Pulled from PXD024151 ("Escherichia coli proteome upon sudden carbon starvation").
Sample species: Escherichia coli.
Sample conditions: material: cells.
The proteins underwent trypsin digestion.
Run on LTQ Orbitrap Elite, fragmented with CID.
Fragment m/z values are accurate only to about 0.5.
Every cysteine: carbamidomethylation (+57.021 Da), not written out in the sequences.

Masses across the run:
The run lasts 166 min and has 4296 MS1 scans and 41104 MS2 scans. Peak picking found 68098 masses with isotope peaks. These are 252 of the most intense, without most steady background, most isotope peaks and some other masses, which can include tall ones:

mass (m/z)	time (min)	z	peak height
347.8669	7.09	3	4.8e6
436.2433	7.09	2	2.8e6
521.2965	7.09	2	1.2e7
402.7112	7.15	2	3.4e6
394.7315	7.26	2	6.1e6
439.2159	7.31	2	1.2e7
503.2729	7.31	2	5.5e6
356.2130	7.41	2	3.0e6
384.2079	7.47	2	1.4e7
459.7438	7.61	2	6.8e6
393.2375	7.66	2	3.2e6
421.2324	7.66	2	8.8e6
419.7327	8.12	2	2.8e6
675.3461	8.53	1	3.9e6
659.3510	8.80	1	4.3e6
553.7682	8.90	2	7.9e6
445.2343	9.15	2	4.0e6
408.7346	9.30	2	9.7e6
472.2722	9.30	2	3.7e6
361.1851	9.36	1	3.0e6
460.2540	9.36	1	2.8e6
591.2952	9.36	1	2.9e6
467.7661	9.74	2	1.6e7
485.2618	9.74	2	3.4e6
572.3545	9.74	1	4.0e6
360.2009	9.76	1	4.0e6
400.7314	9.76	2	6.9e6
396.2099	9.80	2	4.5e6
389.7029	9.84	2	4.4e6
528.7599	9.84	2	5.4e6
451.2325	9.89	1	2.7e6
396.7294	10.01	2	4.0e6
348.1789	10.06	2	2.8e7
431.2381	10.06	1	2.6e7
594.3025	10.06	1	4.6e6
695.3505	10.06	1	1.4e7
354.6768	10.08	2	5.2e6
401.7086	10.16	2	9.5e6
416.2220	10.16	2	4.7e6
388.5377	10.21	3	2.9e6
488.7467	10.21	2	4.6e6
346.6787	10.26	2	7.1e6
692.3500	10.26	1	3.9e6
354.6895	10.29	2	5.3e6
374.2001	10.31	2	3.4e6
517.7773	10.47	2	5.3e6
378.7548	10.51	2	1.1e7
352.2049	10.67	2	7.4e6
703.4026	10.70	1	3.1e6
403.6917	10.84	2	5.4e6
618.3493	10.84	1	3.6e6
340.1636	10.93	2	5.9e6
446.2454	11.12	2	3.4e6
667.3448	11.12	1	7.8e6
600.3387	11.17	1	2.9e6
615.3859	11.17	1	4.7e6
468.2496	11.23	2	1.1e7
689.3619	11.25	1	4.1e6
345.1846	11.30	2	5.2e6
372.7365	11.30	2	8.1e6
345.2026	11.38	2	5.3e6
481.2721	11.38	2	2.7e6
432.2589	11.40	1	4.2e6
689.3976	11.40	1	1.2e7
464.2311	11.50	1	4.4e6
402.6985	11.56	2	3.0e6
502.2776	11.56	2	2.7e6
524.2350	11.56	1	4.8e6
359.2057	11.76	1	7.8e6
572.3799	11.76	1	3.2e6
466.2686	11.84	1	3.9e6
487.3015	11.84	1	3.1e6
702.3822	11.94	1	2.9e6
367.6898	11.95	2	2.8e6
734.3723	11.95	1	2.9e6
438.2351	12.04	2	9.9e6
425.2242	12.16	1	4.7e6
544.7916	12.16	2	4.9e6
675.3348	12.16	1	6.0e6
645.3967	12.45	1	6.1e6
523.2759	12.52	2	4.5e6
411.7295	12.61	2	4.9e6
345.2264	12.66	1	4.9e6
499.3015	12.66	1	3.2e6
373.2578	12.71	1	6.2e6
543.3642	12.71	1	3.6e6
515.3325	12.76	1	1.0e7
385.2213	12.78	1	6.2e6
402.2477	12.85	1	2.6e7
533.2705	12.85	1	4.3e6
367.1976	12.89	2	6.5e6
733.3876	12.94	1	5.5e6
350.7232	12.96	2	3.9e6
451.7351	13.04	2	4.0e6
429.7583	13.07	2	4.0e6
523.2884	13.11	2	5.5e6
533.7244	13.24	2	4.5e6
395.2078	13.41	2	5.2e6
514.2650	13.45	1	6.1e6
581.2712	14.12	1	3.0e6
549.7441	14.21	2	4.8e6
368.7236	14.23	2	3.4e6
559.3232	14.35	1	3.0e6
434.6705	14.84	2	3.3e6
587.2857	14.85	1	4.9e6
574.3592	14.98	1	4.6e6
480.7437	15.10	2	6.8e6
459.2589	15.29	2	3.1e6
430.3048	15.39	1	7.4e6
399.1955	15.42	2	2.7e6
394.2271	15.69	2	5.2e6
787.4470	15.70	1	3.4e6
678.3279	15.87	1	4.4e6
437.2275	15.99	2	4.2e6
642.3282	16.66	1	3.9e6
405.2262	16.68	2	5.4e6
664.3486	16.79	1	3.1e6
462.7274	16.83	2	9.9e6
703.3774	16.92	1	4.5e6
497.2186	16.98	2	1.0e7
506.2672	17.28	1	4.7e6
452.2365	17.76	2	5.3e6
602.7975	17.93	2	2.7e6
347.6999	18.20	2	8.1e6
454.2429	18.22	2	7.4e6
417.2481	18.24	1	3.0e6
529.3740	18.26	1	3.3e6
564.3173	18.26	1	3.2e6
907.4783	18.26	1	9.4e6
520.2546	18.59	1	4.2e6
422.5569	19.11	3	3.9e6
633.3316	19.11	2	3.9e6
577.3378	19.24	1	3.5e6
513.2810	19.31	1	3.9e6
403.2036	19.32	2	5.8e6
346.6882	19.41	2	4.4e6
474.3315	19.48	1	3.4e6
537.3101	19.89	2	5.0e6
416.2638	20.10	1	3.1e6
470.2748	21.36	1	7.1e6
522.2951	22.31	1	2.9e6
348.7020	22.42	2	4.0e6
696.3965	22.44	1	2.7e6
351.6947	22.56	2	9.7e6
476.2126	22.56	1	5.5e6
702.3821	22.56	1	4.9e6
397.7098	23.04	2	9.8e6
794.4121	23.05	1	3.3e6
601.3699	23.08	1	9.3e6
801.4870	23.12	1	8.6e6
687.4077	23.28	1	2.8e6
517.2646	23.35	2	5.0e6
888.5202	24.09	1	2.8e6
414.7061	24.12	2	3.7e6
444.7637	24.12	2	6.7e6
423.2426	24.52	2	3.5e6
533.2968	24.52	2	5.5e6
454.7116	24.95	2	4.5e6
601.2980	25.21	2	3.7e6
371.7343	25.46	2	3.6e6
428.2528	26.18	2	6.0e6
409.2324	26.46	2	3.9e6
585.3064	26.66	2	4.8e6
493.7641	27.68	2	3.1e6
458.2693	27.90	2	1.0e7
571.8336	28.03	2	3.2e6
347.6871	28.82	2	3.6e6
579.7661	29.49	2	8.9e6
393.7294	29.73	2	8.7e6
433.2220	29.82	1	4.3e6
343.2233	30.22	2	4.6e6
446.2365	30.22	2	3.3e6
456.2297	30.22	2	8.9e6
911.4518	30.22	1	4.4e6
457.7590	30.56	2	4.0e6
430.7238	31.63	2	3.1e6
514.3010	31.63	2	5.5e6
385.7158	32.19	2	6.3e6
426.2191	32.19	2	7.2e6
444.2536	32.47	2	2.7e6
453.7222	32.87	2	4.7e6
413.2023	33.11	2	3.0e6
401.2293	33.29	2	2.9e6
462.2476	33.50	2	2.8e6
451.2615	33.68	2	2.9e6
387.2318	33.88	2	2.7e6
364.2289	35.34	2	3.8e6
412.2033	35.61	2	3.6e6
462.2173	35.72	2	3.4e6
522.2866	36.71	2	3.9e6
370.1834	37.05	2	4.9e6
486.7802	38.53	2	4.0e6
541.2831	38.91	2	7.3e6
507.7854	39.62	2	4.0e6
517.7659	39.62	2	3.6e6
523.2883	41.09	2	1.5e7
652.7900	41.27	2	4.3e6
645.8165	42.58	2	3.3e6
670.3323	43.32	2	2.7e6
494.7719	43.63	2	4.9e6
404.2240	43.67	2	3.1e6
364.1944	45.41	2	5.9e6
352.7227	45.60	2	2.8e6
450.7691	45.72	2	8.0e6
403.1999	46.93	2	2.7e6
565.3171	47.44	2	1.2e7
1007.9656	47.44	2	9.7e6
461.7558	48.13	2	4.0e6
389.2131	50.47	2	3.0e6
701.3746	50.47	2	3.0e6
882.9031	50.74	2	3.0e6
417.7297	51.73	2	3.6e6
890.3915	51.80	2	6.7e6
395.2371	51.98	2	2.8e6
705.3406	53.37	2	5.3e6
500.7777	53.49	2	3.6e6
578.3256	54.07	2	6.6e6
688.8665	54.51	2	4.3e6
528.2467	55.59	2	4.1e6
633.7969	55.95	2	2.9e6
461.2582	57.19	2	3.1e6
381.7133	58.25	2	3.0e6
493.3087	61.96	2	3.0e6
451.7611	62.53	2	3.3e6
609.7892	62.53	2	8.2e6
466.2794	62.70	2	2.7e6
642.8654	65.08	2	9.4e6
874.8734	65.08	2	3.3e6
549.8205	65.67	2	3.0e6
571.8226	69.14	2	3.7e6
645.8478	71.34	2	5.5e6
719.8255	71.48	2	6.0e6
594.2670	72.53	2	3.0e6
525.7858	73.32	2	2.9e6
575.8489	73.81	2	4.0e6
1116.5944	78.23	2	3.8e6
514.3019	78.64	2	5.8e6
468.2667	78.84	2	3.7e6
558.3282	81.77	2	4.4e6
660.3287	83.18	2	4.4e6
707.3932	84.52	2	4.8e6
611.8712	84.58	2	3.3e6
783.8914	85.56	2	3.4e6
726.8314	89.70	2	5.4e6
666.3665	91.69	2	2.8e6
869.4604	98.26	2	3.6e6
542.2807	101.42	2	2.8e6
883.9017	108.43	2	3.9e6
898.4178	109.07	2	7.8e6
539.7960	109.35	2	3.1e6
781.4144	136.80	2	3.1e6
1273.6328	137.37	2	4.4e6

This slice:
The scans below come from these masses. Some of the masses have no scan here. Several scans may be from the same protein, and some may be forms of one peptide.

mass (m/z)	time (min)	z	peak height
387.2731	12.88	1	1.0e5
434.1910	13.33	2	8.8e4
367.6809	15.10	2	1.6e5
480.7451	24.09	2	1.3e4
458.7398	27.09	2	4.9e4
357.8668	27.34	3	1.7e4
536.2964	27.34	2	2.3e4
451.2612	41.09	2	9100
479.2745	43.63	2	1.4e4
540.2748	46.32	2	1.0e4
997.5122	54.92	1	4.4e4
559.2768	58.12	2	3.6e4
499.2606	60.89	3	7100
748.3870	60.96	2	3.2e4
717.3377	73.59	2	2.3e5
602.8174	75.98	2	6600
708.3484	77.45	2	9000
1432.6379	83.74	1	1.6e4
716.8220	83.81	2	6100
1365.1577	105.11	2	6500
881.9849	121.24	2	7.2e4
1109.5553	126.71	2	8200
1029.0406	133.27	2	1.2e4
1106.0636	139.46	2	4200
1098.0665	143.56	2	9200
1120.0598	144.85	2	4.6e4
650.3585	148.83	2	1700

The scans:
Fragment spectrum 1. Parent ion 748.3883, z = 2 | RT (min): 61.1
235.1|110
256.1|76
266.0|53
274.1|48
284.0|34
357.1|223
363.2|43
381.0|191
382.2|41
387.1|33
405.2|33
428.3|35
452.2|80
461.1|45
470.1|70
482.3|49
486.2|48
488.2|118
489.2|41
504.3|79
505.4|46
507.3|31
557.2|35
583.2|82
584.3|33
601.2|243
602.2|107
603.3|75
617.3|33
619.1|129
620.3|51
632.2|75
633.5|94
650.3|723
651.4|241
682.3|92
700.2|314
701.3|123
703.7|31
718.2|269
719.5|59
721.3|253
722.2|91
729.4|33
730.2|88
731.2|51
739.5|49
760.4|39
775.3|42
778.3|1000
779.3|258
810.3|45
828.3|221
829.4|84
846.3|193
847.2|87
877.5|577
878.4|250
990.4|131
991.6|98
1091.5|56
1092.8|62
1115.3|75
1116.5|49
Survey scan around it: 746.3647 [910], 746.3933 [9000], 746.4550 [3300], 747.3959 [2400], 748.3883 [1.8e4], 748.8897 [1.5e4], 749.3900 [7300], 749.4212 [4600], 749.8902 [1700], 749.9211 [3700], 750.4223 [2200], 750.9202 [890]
Likeliest peptide: DGTMTLVGAPATPHK
Assignment confidence: near certain
Other candidates: nothing close
Peak assignments: 256.1 b3-H2O, 266.0 y2-H2O, 274.1 b3, 284.0 y2, 381.0 y3, 387.1 b4-H2O, 482.3 y4, 601.2 b6-H2O, 602.2 b6-H2O 13C, 619.1 b6, 632.2 y6-H2O, 650.3 y6, 651.4 y6 13C, 700.2 b7-H2O, 701.3 b7-H2O 13C, 718.2 b7, 721.3 y7, 722.2 y7 13C, 775.3 b8, 778.3 y8, 779.3 y8 13C, 828.3 b9-H2O, 829.4 b9-H2O 13C, 846.3 b9, 847.2 b9 13C, 877.5 y9, 878.4 y9 13C, 990.4 y10, 991.6 y10 13C, 1091.5 y11, 1115.3 b12, 1116.5 b12 13C

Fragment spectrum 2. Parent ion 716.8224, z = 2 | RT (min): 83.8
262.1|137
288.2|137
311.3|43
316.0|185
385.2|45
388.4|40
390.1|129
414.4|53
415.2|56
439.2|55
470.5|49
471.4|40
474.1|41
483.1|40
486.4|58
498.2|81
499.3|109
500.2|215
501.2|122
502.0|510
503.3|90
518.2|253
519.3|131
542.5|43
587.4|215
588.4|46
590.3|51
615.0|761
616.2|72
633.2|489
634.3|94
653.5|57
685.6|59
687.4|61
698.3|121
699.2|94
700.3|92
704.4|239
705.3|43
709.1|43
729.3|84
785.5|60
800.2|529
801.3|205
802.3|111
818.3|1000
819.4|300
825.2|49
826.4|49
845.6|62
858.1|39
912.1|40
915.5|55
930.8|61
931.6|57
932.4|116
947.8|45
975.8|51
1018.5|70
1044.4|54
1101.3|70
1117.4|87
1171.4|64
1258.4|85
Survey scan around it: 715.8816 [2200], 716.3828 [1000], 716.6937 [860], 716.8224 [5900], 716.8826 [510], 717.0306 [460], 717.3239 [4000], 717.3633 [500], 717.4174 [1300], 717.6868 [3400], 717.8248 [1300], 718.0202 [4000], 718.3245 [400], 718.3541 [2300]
Likeliest peptide: (-17.03)-QGM(+15.99)WLNADQQSR
Assignment confidence: near certain
Other candidates: nothing close
Peak assignments: 262.1 y2, 288.2 a3, 316.0 b3, 390.1 y3, 474.1 a4, 500.2 y4-H2O, 502.0 b4, 518.2 y4, 587.4 a5, 615.0 b5, 633.2 y5, 634.3 y5 13C, 704.4 y6, 705.3 y6 13C, 729.3 b6, 800.2 b7, 801.3 b7 13C, 818.3 y7, 819.4 y7 13C, 1117.4 y9, 1171.4 b10, 1258.4 b11

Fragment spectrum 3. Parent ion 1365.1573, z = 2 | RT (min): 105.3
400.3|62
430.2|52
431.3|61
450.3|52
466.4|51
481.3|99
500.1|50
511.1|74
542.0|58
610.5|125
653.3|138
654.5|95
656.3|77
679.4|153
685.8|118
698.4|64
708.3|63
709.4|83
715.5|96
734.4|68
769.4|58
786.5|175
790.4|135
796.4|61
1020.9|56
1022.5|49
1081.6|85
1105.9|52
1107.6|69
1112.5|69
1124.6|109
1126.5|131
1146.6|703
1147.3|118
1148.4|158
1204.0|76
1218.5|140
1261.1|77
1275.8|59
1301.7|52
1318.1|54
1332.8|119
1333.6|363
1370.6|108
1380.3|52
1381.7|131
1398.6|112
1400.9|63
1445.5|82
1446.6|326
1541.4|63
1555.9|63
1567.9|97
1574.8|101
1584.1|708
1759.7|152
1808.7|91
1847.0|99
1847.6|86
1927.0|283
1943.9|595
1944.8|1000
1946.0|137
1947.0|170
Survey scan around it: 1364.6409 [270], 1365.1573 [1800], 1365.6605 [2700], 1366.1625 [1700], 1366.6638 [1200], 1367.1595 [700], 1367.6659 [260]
Likeliest peptide: ITNCLLAPSANELGEPQEEQSCIR
Assignment confidence: very likely
Other candidates: nothing close
Peak assignments: 430.2 y3-H2O, 431.3 y3-NH3, 698.4 b6-NH3, 715.5 b6, 769.4 b7-NH3, 786.5 b7, 1146.6 y9, 1275.8 y10, 1332.8 y11, 1445.5 y12, 1555.9 a15, 1574.8 y13, 1584.1 b15, 1759.7 y15, 1847.0 y16, 1927.0 y17-NH3, 1943.9 y17

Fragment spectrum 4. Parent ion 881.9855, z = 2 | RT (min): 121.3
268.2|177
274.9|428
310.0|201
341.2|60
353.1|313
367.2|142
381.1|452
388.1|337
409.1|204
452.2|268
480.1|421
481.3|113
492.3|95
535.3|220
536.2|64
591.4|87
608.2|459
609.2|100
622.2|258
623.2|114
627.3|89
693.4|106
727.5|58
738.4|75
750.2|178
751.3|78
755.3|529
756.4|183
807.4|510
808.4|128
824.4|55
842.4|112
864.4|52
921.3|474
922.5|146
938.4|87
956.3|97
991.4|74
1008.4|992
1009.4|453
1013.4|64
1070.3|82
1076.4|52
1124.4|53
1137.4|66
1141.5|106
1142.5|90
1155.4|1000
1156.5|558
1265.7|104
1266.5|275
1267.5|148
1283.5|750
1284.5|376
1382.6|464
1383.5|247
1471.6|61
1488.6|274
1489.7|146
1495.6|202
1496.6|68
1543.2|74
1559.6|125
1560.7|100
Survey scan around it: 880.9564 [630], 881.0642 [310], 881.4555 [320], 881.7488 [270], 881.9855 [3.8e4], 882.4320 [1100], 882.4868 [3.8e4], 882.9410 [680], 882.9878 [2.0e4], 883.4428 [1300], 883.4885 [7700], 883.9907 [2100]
Likeliest peptide: APVIVQFSNGGASFIAGK
Assignment confidence: near certain
Other candidates: nothing close
Peak assignments: 274.9 y3, 353.1 a4, 381.1 b4, 388.1 y4, 452.2 a5, 480.1 b5, 481.3 b5 13C, 535.3 y5, 536.2 y5 13C, 608.2 b6, 609.2 b6 13C, 622.2 y6, 623.2 y6 13C, 693.4 y7, 727.5 a7, 738.4 b7-NH3, 750.2 y8, 751.3 y8 13C, 755.3 b7, 756.4 b7 13C, 807.4 y9, 808.4 y9 13C, 824.4 b8-H2O, 842.4 b8, 921.3 y10, 922.5 y10 13C, 938.4 b9-H2O, 956.3 b9, 991.4 y11-NH3, 1008.4 y11, 1009.4 y11 13C, 1013.4 b10, 1070.3 b11, 1124.4 b12-NH3, 1137.4 y12-H2O, 1141.5 b12, 1142.5 b12 13C, 1155.4 y12, 1156.5 y12 13C, 1266.5 y13-NH3, 1267.5 y13-NH3 13C, 1283.5 y13, 1284.5 y13 13C, 1382.6 y14, 1383.5 y14 13C, 1471.6 b15-NH3, 1488.6 b15, 1489.7 b15 13C, 1495.6 y15, 1496.6 y15 13C, 1559.6 b16, 1560.7 b16 13C

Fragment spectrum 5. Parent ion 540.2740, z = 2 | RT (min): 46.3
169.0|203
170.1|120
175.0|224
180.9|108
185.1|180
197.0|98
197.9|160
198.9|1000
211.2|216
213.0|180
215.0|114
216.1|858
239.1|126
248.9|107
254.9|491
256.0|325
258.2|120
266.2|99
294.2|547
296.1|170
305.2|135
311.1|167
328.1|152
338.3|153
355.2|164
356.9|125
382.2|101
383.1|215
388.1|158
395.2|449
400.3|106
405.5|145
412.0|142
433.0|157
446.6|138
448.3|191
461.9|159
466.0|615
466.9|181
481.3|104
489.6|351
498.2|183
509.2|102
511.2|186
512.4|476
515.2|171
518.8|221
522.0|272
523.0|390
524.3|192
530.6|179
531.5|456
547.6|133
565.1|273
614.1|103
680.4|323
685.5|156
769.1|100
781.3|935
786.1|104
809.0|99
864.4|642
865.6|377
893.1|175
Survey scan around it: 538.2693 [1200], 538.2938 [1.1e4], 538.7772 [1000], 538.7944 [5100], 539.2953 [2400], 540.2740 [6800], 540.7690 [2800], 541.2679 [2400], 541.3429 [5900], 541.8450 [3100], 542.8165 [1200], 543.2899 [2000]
Likeliest peptide: TNT(-18.01)TDVATFK
Assignment confidence: very likely
Other candidates: nothing close
Peak assignments: 197.9 b2-H2O, 216.1 b2, 294.2 y2, 382.2 b4-H2O or y7-H2O++, 383.1 b4-NH3, 395.2 y3, 400.3 b4, 433.0 y8++, 466.0 y4, 466.9 y4 13C, 489.6 y9++, 498.2 b5-NH3, 515.2 b5, 531.5 precursor-H2O++, 565.1 y5, 614.1 b6, 680.4 y6, 781.3 y7, 786.1 b8, 864.4 y8, 865.6 y8 13C

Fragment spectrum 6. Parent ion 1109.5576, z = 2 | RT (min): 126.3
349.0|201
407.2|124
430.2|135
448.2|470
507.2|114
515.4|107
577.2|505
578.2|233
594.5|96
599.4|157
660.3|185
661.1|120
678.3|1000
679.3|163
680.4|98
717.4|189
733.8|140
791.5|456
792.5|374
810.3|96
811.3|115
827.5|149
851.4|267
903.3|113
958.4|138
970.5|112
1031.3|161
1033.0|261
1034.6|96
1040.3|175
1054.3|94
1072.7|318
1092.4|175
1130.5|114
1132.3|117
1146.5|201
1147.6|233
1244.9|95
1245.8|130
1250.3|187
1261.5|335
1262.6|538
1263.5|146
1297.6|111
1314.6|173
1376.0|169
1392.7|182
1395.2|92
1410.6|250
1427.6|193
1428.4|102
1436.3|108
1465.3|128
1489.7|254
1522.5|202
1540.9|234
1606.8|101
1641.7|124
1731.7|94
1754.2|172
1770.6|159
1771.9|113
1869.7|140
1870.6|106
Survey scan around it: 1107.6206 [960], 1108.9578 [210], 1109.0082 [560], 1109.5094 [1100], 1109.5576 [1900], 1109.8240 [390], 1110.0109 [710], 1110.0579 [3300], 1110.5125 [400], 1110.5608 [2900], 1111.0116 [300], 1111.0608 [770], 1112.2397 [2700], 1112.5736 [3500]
Likeliest peptide: LAADTEENIDNQLLTEVSSR
Assignment confidence: very likely
Other candidates: nothing close
Peak assignments: 349.0 y3, 430.2 y4-H2O, 448.2 y4, 577.2 y5, 578.2 y5 13C, 660.3 y6-H2O, 678.3 y6, 679.3 y6 13C, 791.5 y7, 827.5 b8-NH3, 1054.3 b10-H2O, 1072.7 b10, 1146.5 y10, 1261.5 y11, 1297.6 b12-NH3, 1314.6 b12, 1410.6 b13-NH3, 1427.6 b13, 1540.9 b14, 1641.7 b15, 1869.7 b17, 1870.6 b17 13C

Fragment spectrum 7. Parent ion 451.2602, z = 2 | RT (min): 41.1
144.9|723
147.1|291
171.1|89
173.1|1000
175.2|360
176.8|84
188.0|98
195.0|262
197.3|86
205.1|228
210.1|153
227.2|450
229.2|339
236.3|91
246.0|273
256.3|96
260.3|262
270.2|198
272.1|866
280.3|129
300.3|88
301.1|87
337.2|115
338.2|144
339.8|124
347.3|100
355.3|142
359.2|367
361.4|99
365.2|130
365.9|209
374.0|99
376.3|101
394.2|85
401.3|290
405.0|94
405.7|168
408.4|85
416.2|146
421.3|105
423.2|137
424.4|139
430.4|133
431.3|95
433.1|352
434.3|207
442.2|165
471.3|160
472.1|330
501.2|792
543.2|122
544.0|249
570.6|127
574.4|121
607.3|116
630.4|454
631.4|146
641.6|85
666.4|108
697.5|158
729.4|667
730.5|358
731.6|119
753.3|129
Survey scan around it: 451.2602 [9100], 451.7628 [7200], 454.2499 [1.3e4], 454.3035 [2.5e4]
Likeliest peptide: TAVEAAIAR
Assignment confidence: near certain
Other candidates: nothing close
Peak assignments: 144.9 a2, 173.1 b2, 175.2 y1, 246.0 y2, 272.1 b3, 359.2 y3, 430.4 y4, 442.2 precursor-H2O++, 472.1 b5, 501.2 y5, 543.2 b6, 630.4 y6, 631.4 y6 13C, 729.4 y7, 730.5 y7 13C

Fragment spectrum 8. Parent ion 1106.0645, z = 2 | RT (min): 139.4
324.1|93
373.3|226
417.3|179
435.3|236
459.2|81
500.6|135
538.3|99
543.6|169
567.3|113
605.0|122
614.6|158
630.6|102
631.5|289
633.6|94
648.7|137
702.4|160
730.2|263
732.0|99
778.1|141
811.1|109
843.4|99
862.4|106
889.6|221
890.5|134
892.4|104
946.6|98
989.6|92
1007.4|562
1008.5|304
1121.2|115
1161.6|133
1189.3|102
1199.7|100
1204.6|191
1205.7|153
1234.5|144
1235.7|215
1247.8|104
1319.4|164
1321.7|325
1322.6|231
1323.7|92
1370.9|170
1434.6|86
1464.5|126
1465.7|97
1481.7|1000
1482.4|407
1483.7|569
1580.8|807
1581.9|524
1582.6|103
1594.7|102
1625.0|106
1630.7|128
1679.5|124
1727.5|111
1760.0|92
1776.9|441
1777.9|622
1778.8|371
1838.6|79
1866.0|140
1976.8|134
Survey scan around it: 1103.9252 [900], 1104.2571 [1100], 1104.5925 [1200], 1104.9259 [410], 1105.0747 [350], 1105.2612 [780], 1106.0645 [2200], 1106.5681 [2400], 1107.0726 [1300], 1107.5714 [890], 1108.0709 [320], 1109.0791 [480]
Likeliest peptide: SM(+15.99)ISPVVCSNIDDFSGLIIK
Assignment confidence: near certain
Other candidates: nothing close
Peak assignments: 373.3 y3, 417.3 b4-H2O, 435.3 b4, 543.6 y5, 630.6 y6, 631.5 b6, 702.4 a7, 730.2 b7, 862.4 a8, 892.4 y8, 1007.4 y9, 1008.5 y9 13C, 1204.6 b11, 1205.7 b11 13C, 1234.5 y11, 1319.4 b12, 1321.7 y12, 1322.6 y12 13C, 1434.6 b13, 1481.7 y13, 1580.8 y14, 1581.9 y14 13C, 1776.9 y16, 1838.6 b17

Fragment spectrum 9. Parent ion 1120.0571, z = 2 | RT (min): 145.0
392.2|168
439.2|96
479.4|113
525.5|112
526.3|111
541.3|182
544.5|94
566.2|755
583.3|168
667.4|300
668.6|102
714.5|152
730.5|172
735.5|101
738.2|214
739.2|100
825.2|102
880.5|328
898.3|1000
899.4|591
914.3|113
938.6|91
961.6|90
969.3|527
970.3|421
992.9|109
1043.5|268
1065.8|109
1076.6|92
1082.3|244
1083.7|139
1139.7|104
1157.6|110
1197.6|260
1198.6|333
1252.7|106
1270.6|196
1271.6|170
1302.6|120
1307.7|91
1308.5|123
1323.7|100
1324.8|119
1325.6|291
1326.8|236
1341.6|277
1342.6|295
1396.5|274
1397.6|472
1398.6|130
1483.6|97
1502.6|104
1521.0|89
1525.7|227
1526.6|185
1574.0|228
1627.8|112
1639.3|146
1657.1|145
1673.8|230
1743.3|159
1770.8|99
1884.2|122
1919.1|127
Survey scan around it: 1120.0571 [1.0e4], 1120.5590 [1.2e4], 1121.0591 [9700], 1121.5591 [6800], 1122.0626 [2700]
Likeliest peptide: GLSVLMLEAQDLACATSSASSK
Assignment confidence: near certain
Other candidates: nothing close
Peak assignments: 392.2 y4, 566.2 y6, 583.3 b6-H2O, 667.4 y7, 714.5 b7, 738.2 y8, 739.2 y8 13C, 825.2 b8-H2O, 898.3 y9, 899.4 y9 13C, 914.3 b9, 969.3 y10, 1082.3 y11, 1157.6 b11, 1197.6 y12, 1252.7 b12-H2O, 1270.6 b12, 1271.6 b12 13C, 1308.5 y13-NH3, 1323.7 b13-H2O, 1325.6 y13, 1341.6 b13, 1396.5 y14, 1483.6 b14-H2O, 1525.7 y15, 1526.6 y15 13C, 1673.8 b16, 1919.1 b19

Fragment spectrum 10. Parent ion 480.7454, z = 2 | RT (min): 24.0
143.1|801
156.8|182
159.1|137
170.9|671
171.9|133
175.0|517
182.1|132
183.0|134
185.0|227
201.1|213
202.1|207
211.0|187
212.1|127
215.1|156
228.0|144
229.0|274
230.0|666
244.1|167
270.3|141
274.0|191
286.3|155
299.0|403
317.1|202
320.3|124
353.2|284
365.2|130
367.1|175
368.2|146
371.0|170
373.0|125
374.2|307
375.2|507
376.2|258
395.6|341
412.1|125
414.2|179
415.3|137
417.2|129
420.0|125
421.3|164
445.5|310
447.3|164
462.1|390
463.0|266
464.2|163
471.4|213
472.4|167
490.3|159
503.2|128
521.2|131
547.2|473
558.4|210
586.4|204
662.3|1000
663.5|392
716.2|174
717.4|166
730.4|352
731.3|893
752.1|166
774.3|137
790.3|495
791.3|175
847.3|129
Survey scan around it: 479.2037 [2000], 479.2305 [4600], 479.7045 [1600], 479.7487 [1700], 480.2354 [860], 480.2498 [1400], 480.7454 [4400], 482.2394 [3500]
Likeliest peptide: GIQDGDTVR
Assignment confidence: near certain
Other candidates: nothing close
Peak assignments: 143.1 a2, 170.9 b2, 175.0 y1, 274.0 y2, 299.0 b3, 375.2 y3, 395.6 y7++, 414.2 b4, 490.3 y4, 547.2 y5, 662.3 y6, 790.3 y7, 791.3 y7 13C

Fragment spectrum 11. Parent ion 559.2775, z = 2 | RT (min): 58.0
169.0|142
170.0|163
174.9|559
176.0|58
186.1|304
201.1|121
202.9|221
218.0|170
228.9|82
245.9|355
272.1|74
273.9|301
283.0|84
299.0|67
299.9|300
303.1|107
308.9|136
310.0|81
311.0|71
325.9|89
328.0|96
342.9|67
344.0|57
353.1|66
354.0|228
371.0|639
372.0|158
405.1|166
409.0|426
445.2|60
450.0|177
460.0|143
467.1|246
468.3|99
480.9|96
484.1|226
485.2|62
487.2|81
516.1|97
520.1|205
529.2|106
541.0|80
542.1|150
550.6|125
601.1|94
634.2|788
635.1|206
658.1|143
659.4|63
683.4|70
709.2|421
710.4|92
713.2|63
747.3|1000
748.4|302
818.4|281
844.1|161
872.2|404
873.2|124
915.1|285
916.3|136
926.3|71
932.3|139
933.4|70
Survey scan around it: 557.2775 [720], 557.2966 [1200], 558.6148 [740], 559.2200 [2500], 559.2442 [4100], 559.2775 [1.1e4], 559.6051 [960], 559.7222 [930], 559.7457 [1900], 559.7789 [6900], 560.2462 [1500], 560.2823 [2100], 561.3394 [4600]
Likeliest peptide: ANNAINDMVR
Assignment confidence: near certain
Other candidates: nothing close
Peak assignments: 174.9 y1, 186.1 b2, 272.1 a3, 273.9 y2, 283.0 b3-NH3, 299.9 b3, 342.9 a4, 353.1 b4-H2O, 354.0 b4-NH3, 371.0 b4, 372.0 b4 13C, 405.1 y3, 467.1 b5-NH3, 468.3 b5-NH3 13C, 484.1 b5, 485.2 b5 13C, 520.1 y4, 634.2 y5, 635.1 y5 13C, 713.2 b7, 747.3 y6, 748.4 y6 13C, 818.4 y7, 844.1 b8, 926.3 b9-NH3, 932.3 y8, 933.4 y8 13C

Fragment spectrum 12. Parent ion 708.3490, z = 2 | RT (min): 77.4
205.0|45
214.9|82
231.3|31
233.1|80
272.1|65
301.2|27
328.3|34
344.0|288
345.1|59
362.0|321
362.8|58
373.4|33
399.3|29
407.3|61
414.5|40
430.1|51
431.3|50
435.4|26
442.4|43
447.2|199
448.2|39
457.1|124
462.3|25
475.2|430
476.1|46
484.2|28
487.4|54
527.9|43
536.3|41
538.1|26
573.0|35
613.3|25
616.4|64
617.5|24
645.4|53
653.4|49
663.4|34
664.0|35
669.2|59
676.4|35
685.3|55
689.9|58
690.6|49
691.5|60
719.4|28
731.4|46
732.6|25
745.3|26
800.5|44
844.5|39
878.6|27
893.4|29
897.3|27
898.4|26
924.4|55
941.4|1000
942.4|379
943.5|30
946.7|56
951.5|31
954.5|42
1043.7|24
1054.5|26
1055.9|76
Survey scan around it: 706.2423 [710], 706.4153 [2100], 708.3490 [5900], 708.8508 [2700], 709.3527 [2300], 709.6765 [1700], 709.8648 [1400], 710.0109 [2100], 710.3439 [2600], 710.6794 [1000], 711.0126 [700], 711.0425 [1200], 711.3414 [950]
Likeliest peptide: MTELPIDENTPR
Assignment confidence: near certain
Other candidates: nothing close
Peak assignments: 205.0 a2, 214.9 b2-H2O, 233.1 b2, 272.1 y2, 344.0 b3-H2O, 362.0 b3, 362.8 b3 13C, 447.2 a4, 457.1 b4-H2O, 475.2 b4, 476.1 b4 13C, 487.4 y4, 616.4 y5, 617.5 y5 13C, 685.3 b6, 731.4 y6, 800.5 b7, 844.5 y7, 924.4 y8-NH3, 941.4 y8, 942.4 y8 13C, 1054.5 y9

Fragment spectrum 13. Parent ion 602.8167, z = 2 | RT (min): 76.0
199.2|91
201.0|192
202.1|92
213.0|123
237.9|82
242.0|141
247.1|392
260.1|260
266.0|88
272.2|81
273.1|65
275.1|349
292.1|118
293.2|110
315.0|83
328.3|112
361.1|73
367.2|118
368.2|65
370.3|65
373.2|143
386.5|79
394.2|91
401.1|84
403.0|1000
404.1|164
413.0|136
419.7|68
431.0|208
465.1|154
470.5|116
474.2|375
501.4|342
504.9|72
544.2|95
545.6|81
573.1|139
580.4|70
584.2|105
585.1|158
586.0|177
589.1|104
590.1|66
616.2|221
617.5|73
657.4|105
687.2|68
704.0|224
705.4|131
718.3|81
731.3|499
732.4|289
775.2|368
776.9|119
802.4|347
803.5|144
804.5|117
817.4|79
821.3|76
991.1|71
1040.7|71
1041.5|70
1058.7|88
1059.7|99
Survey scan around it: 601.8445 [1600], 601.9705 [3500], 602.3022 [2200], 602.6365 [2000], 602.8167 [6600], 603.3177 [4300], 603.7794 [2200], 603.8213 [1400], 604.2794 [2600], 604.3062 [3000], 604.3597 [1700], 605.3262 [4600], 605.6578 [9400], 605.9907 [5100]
Likeliest peptide: (-17.03)-QYQADDLKLK
Assignment confidence: near certain
Other candidates: nothing close
Peak assignments: 242.0 y2-H2O, 247.1 a2, 260.1 y2, 275.1 b2, 370.3 y3-H2O, 403.0 b3, 404.1 b3 13C, 474.2 b4, 501.4 y4, 589.1 b5, 616.2 y5, 687.2 b6-NH3, 704.0 b6, 731.3 y6, 732.4 y6 13C, 802.4 y7, 803.5 y7 13C, 817.4 b7, 1041.5 b9-NH3

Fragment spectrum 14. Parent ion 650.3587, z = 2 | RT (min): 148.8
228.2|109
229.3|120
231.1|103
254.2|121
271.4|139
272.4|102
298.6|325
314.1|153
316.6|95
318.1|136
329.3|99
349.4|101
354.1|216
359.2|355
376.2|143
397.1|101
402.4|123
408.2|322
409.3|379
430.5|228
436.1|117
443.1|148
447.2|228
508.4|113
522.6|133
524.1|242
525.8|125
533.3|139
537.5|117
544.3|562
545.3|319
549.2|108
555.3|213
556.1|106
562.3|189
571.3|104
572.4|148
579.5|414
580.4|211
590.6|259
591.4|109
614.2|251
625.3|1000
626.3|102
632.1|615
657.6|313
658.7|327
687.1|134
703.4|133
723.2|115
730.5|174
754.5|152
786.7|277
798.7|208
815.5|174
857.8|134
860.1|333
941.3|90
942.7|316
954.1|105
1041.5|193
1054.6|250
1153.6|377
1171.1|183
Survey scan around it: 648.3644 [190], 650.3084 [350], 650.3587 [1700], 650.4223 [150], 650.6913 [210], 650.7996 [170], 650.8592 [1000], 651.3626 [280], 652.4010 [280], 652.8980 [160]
Likeliest peptide: (-17.03)-QAMETVINALVK
Assignment confidence: near certain
Other candidates: nothing close
Peak assignments: 228.2 y2-H2O, 314.1 b3, 329.3 y6++, 359.2 y3, 430.5 y4, 443.1 b4, 544.3 y5 or b5, 625.3 b6-H2O, 657.6 y6, 941.3 b9, 1054.6 b10, 1153.6 b11

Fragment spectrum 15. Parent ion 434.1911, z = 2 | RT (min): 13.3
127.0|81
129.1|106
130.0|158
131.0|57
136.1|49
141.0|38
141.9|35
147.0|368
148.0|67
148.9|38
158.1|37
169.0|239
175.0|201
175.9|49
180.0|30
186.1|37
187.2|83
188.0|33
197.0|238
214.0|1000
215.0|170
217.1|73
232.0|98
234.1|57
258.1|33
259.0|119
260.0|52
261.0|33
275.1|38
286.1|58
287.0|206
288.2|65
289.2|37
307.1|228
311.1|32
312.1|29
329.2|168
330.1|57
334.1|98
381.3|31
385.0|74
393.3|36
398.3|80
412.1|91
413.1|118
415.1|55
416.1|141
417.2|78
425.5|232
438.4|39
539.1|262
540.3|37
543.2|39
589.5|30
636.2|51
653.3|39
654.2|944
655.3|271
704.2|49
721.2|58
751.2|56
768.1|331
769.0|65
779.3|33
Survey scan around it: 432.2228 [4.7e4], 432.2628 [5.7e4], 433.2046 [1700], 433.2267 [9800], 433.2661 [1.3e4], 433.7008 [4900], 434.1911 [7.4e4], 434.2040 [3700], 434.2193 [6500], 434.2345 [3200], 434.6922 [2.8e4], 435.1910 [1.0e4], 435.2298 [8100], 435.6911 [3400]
Likeliest peptide: VNDTMCK
Assignment confidence: near certain
Other candidates: nothing close
Peak assignments: 129.1 y1-H2O, 130.0 y1-NH3, 147.0 y1, 186.1 a2, 197.0 b2-NH3, 214.0 b2, 307.1 y2, 311.1 b3-H2O, 329.2 b3, 412.1 b4-H2O, 413.1 b4-NH3, 539.1 y4, 540.3 y4 13C, 636.2 y5-H2O, 654.2 y5, 655.3 y5 13C, 704.2 b6-NH3, 721.2 b6, 751.2 y6-NH3, 768.1 y6, 769.0 y6 13C

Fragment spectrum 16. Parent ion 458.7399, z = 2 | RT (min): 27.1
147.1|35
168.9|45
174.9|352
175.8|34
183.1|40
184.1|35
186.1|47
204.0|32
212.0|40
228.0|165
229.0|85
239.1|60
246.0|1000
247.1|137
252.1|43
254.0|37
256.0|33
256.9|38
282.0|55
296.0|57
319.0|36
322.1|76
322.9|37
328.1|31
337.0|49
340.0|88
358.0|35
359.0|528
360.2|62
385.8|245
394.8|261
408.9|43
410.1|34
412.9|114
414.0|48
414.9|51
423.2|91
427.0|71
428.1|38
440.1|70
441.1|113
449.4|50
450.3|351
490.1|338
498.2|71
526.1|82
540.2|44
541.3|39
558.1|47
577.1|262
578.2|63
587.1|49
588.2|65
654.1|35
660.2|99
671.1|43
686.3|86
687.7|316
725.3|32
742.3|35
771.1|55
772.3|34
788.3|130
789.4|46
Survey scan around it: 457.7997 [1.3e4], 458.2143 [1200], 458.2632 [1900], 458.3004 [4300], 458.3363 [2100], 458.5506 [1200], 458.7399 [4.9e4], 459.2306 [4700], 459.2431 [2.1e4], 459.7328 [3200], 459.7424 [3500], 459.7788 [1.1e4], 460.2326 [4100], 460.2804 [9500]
Likeliest peptide: AGQT(-18.01)SMIAR
Assignment confidence: very likely
Other candidates: nothing close
Peak assignments: 174.9 y1, 228.0 y2-H2O, 246.0 y2, 256.9 b3, 340.0 b4, 359.0 y3, 360.2 y3 13C, 394.8 y7++, 423.2 y8++, 427.0 b5, 490.1 y4, 558.1 b6, 577.1 y5, 578.2 y5 13C, 654.1 b7-NH3, 660.2 y6, 671.1 b7, 742.3 b8, 788.3 y7, 789.4 y7 13C

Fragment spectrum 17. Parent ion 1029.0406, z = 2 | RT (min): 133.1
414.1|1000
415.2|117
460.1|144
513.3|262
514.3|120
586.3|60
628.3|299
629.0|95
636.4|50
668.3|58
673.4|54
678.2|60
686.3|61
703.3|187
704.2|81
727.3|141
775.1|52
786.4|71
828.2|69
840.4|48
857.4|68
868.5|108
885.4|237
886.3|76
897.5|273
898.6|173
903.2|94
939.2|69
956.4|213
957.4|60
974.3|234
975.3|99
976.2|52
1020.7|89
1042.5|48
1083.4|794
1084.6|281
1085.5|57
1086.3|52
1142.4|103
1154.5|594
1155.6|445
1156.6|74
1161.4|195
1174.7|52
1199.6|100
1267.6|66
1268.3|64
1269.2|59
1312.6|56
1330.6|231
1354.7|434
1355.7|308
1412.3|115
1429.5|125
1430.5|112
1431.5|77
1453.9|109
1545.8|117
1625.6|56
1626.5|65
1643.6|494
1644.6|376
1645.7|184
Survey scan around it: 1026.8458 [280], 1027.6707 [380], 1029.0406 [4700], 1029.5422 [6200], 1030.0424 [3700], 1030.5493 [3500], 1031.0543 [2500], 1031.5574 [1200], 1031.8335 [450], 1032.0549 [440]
Likeliest peptide: GADSCLVSIAGEGLVDVPAVK
Assignment confidence: near certain
Other candidates: nothing close
Peak assignments: 414.1 y4, 415.2 y4 13C, 513.3 y5, 514.3 y5 13C, 628.3 y6, 686.3 b7-NH3, 703.3 b7, 704.2 b7 13C, 727.3 y7, 840.4 y8, 885.4 b9-H2O, 886.3 b9-H2O 13C, 897.5 y9, 898.6 y9 13C, 903.2 b9, 956.4 b10-H2O, 957.4 b10-H2O 13C, 974.3 b10, 975.3 b10 13C, 1083.4 y11, 1142.4 b12-H2O, 1154.5 y12, 1155.6 y12 13C, 1199.6 b13-H2O, 1267.6 y13, 1312.6 b14-H2O, 1330.6 b14, 1354.7 y14, 1355.7 y14 13C, 1429.5 b15, 1430.5 b15 13C, 1453.9 y15, 1625.6 b17-H2O, 1643.6 b17, 1644.6 b17 13C

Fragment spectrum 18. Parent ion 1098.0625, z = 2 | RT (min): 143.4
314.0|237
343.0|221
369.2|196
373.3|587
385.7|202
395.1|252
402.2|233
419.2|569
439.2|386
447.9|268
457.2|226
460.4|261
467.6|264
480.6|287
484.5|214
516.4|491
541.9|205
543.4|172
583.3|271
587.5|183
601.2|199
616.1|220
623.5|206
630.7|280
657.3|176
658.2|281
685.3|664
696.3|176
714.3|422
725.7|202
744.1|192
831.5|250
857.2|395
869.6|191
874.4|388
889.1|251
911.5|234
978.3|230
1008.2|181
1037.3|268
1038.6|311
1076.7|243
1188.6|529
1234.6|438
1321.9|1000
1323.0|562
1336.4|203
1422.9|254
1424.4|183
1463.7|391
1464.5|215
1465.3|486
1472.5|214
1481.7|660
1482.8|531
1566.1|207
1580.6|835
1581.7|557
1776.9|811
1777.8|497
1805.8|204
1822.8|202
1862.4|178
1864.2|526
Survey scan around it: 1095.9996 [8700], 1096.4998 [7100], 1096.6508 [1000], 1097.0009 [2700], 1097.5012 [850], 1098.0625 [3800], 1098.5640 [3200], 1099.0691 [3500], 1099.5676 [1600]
Against scan 8, this peptide measures about 16.00 Da lighter. The peaks in common include that scan's y3, y5, y6, y11, y12, y13, y14 and y16. Shifted by that mass: that scan's b4 to 419.2, b7 to 714.3, b11 to 1188.6, b17 to 1822.8.
Likeliest peptide: SMISPVVCSNIDDFSGLIIK
Assignment confidence: near certain
Other candidates: nothing close
Peak assignments: 314.0 b3-H2O, 373.3 y3, 419.2 b4, 516.4 b5, 543.4 y5, 587.5 a6, 630.7 y6, 696.3 b7-H2O, 714.3 b7, 831.5 y15-H2O++, 874.4 b8, 889.1 y16++, 1188.6 b11, 1234.6 y11, 1321.9 y12, 1323.0 y12 13C, 1481.7 y13, 1482.8 y13 13C, 1580.6 y14, 1581.7 y14 13C, 1776.9 y16, 1777.8 y16 13C, 1805.8 b17-NH3, 1822.8 b17, 1864.2 y17

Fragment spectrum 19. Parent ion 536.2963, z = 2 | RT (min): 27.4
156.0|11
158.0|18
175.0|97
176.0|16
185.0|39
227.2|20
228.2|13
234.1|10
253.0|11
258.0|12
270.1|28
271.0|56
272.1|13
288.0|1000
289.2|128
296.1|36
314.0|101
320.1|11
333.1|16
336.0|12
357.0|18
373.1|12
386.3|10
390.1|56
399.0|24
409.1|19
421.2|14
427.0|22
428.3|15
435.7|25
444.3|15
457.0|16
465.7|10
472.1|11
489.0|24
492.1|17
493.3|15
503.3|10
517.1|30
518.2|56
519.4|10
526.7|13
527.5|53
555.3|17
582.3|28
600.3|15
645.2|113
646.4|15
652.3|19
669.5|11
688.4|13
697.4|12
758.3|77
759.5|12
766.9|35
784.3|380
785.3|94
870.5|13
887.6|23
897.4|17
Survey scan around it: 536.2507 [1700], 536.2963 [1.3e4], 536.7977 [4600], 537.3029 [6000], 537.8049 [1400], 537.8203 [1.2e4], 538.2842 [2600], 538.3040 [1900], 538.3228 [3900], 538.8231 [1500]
Likeliest peptide: SPEIKNDIR
Assignment confidence: near certain
Other candidates: nothing close
Peak assignments: 175.0 y1, 185.0 b2, 270.1 y2-H2O, 271.0 y2-NH3, 288.0 y2, 296.1 b3-H2O, 314.0 b3, 399.0 a4, 427.0 b4, 517.1 y4, 645.2 y5, 646.4 y5 13C, 758.3 y6, 759.5 y6 13C, 784.3 b7, 785.3 b7 13C

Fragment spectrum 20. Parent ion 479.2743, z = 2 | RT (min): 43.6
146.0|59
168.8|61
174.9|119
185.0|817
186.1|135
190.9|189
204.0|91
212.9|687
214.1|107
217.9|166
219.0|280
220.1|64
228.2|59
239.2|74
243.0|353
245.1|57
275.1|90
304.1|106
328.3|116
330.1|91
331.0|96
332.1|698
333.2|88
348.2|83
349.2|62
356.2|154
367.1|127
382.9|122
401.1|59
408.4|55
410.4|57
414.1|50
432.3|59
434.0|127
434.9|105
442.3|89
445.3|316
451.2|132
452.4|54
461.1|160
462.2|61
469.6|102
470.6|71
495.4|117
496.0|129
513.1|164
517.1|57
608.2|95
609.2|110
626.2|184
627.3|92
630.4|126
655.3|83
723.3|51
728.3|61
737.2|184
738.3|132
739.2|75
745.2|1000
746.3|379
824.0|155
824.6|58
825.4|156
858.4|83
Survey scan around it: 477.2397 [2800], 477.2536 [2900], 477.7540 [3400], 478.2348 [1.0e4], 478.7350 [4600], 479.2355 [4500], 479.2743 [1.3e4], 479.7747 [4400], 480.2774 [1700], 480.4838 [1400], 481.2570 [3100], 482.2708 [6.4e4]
Likeliest peptide: VLDNAIGGKA
Assignment confidence: near certain
Other candidates: nothing close
Peak assignments: 185.0 a2, 212.9 b2, 217.9 y2, 275.1 y3, 328.3 b3, 332.1 y4, 414.1 a4, 442.3 b4, 445.3 y5, 496.0 b5-NH3, 513.1 b5, 608.2 b6-H2O, 609.2 b6-NH3, 626.2 b6, 627.3 b6 13C, 630.4 y7, 723.3 b8-NH3, 728.3 y8-NH3, 745.2 y8, 746.3 y8 13C, 858.4 y9

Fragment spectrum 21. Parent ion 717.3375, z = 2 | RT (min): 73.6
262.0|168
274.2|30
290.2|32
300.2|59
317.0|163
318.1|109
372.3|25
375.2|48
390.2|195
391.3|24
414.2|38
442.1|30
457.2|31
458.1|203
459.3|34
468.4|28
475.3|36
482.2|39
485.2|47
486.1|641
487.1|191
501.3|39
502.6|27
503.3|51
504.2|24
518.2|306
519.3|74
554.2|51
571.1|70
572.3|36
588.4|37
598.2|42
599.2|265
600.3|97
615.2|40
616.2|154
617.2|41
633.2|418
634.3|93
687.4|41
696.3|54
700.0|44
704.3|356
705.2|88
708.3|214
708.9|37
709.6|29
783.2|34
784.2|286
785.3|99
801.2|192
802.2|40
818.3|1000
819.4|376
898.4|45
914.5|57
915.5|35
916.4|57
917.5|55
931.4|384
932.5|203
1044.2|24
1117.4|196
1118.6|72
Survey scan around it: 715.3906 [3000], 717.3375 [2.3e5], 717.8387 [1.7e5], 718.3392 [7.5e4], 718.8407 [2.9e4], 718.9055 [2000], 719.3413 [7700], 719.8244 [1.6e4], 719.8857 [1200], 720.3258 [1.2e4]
Against scan 2, the neutral mass is about 1.03 Da heavier. The peaks in common include scan 2's y2, y3, y4, y5, y6, y7 and y9.
Likeliest peptide: QGMWLNADQQSR
Assignment confidence: near certain
Other candidates: nothing close
Peak assignments: 262.0 y2, 317.0 b3, 390.2 y3, 391.3 y3 13C, 485.2 b4-H2O, 486.1 b4-NH3, 487.1 b4-NH3 13C, 518.2 y4, 519.3 y4 13C, 598.2 b5-H2O, 599.2 b5-NH3, 600.3 b5-NH3 13C, 615.2 y5-H2O, 616.2 b5, 617.2 b5 13C, 633.2 y5, 634.3 y5 13C, 704.3 y6, 705.2 y6 13C, 708.3 precursor-H2O++, 783.2 b7-H2O, 784.2 b7-NH3, 785.3 b7-NH3 13C, 801.2 b7 or y7-NH3, 818.3 y7, 819.4 y7 13C, 916.4 b8, 931.4 y8, 932.5 y8 13C, 1117.4 y9, 1118.6 y9 13C

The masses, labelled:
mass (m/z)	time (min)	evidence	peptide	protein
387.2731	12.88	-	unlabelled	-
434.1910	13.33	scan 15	VNDTMCK	nagE
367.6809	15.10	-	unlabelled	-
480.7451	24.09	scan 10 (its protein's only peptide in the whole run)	GIQDGDTVR	bisC (rests on one peptide)
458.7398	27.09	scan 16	AGQT(-18.01)SMIAR	fbaA
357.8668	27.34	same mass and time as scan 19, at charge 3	SPEIKNDIR	pssA
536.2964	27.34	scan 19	SPEIKNDIR	pssA
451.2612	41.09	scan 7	TAVEAAIAR	rsxC
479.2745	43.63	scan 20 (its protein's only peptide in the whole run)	VLDNAIGGKA	fhuD (rests on one peptide)
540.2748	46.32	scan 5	TNT(-18.01)TDVATFK	ansB
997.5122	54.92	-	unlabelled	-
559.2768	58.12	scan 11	ANNAINDMVR	mukF
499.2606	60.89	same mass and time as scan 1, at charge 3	DGTMTLVGAPATPHK	yahK
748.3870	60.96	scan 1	DGTMTLVGAPATPHK	yahK
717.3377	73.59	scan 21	QGMWLNADQQSR	glpD
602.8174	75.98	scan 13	(-17.03)-QYQADDLKLK	tamB
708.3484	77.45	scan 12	MTELPIDENTPR	baeR
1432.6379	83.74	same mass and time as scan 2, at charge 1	(-17.03)-QGM(+15.99)WLNADQQSR	glpD
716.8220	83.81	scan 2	(-17.03)-QGM(+15.99)WLNADQQSR	glpD
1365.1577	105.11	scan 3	ITNCLLAPSANELGEPQEEQSCIR	rsxC
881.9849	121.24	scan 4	APVIVQFSNGGASFIAGK	fbaA
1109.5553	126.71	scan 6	LAADTEENIDNQLLTEVSSR	yjcE
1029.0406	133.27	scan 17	GADSCLVSIAGEGLVDVPAVK	kdgK
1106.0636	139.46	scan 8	SM(+15.99)ISPVVCSNIDDFSGLIIK	nagE
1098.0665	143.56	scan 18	SMISPVVCSNIDDFSGLIIK	nagE
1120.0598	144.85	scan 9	GLSVLMLEAQDLACATSSASSK	glpD
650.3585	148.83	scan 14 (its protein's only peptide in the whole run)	(-17.03)-QAMETVINALVK	fumD (rests on one peptide)

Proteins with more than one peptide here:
- Scans 2, 9 and 21: 2 peptides of Aerobic glycerol-3-phosphate dehydrogenase (glpD, P13035). These scans cover residues 26-47 and 473-484 of its 501 residues.
- Scans 3 and 7: 2 peptides of Ion-translocating oxidoreductase complex subunit C (rsxC, P77611). These scans cover residues 356-379 and 557-565 of its 740 residues.
- Scans 4 and 16: 2 peptides of Fructose-bisphosphate aldolase class 2 (fbaA, P0AB72). These scans cover residues 55-72 and 337-345 of its 359 residues.
- Scans 8, 15 and 18: 2 peptides of PTS system N-acetylglucosamine-specific EIICBA component (nagE, P09323). These scans cover residues 426-432 and 612-631 of its 648 residues.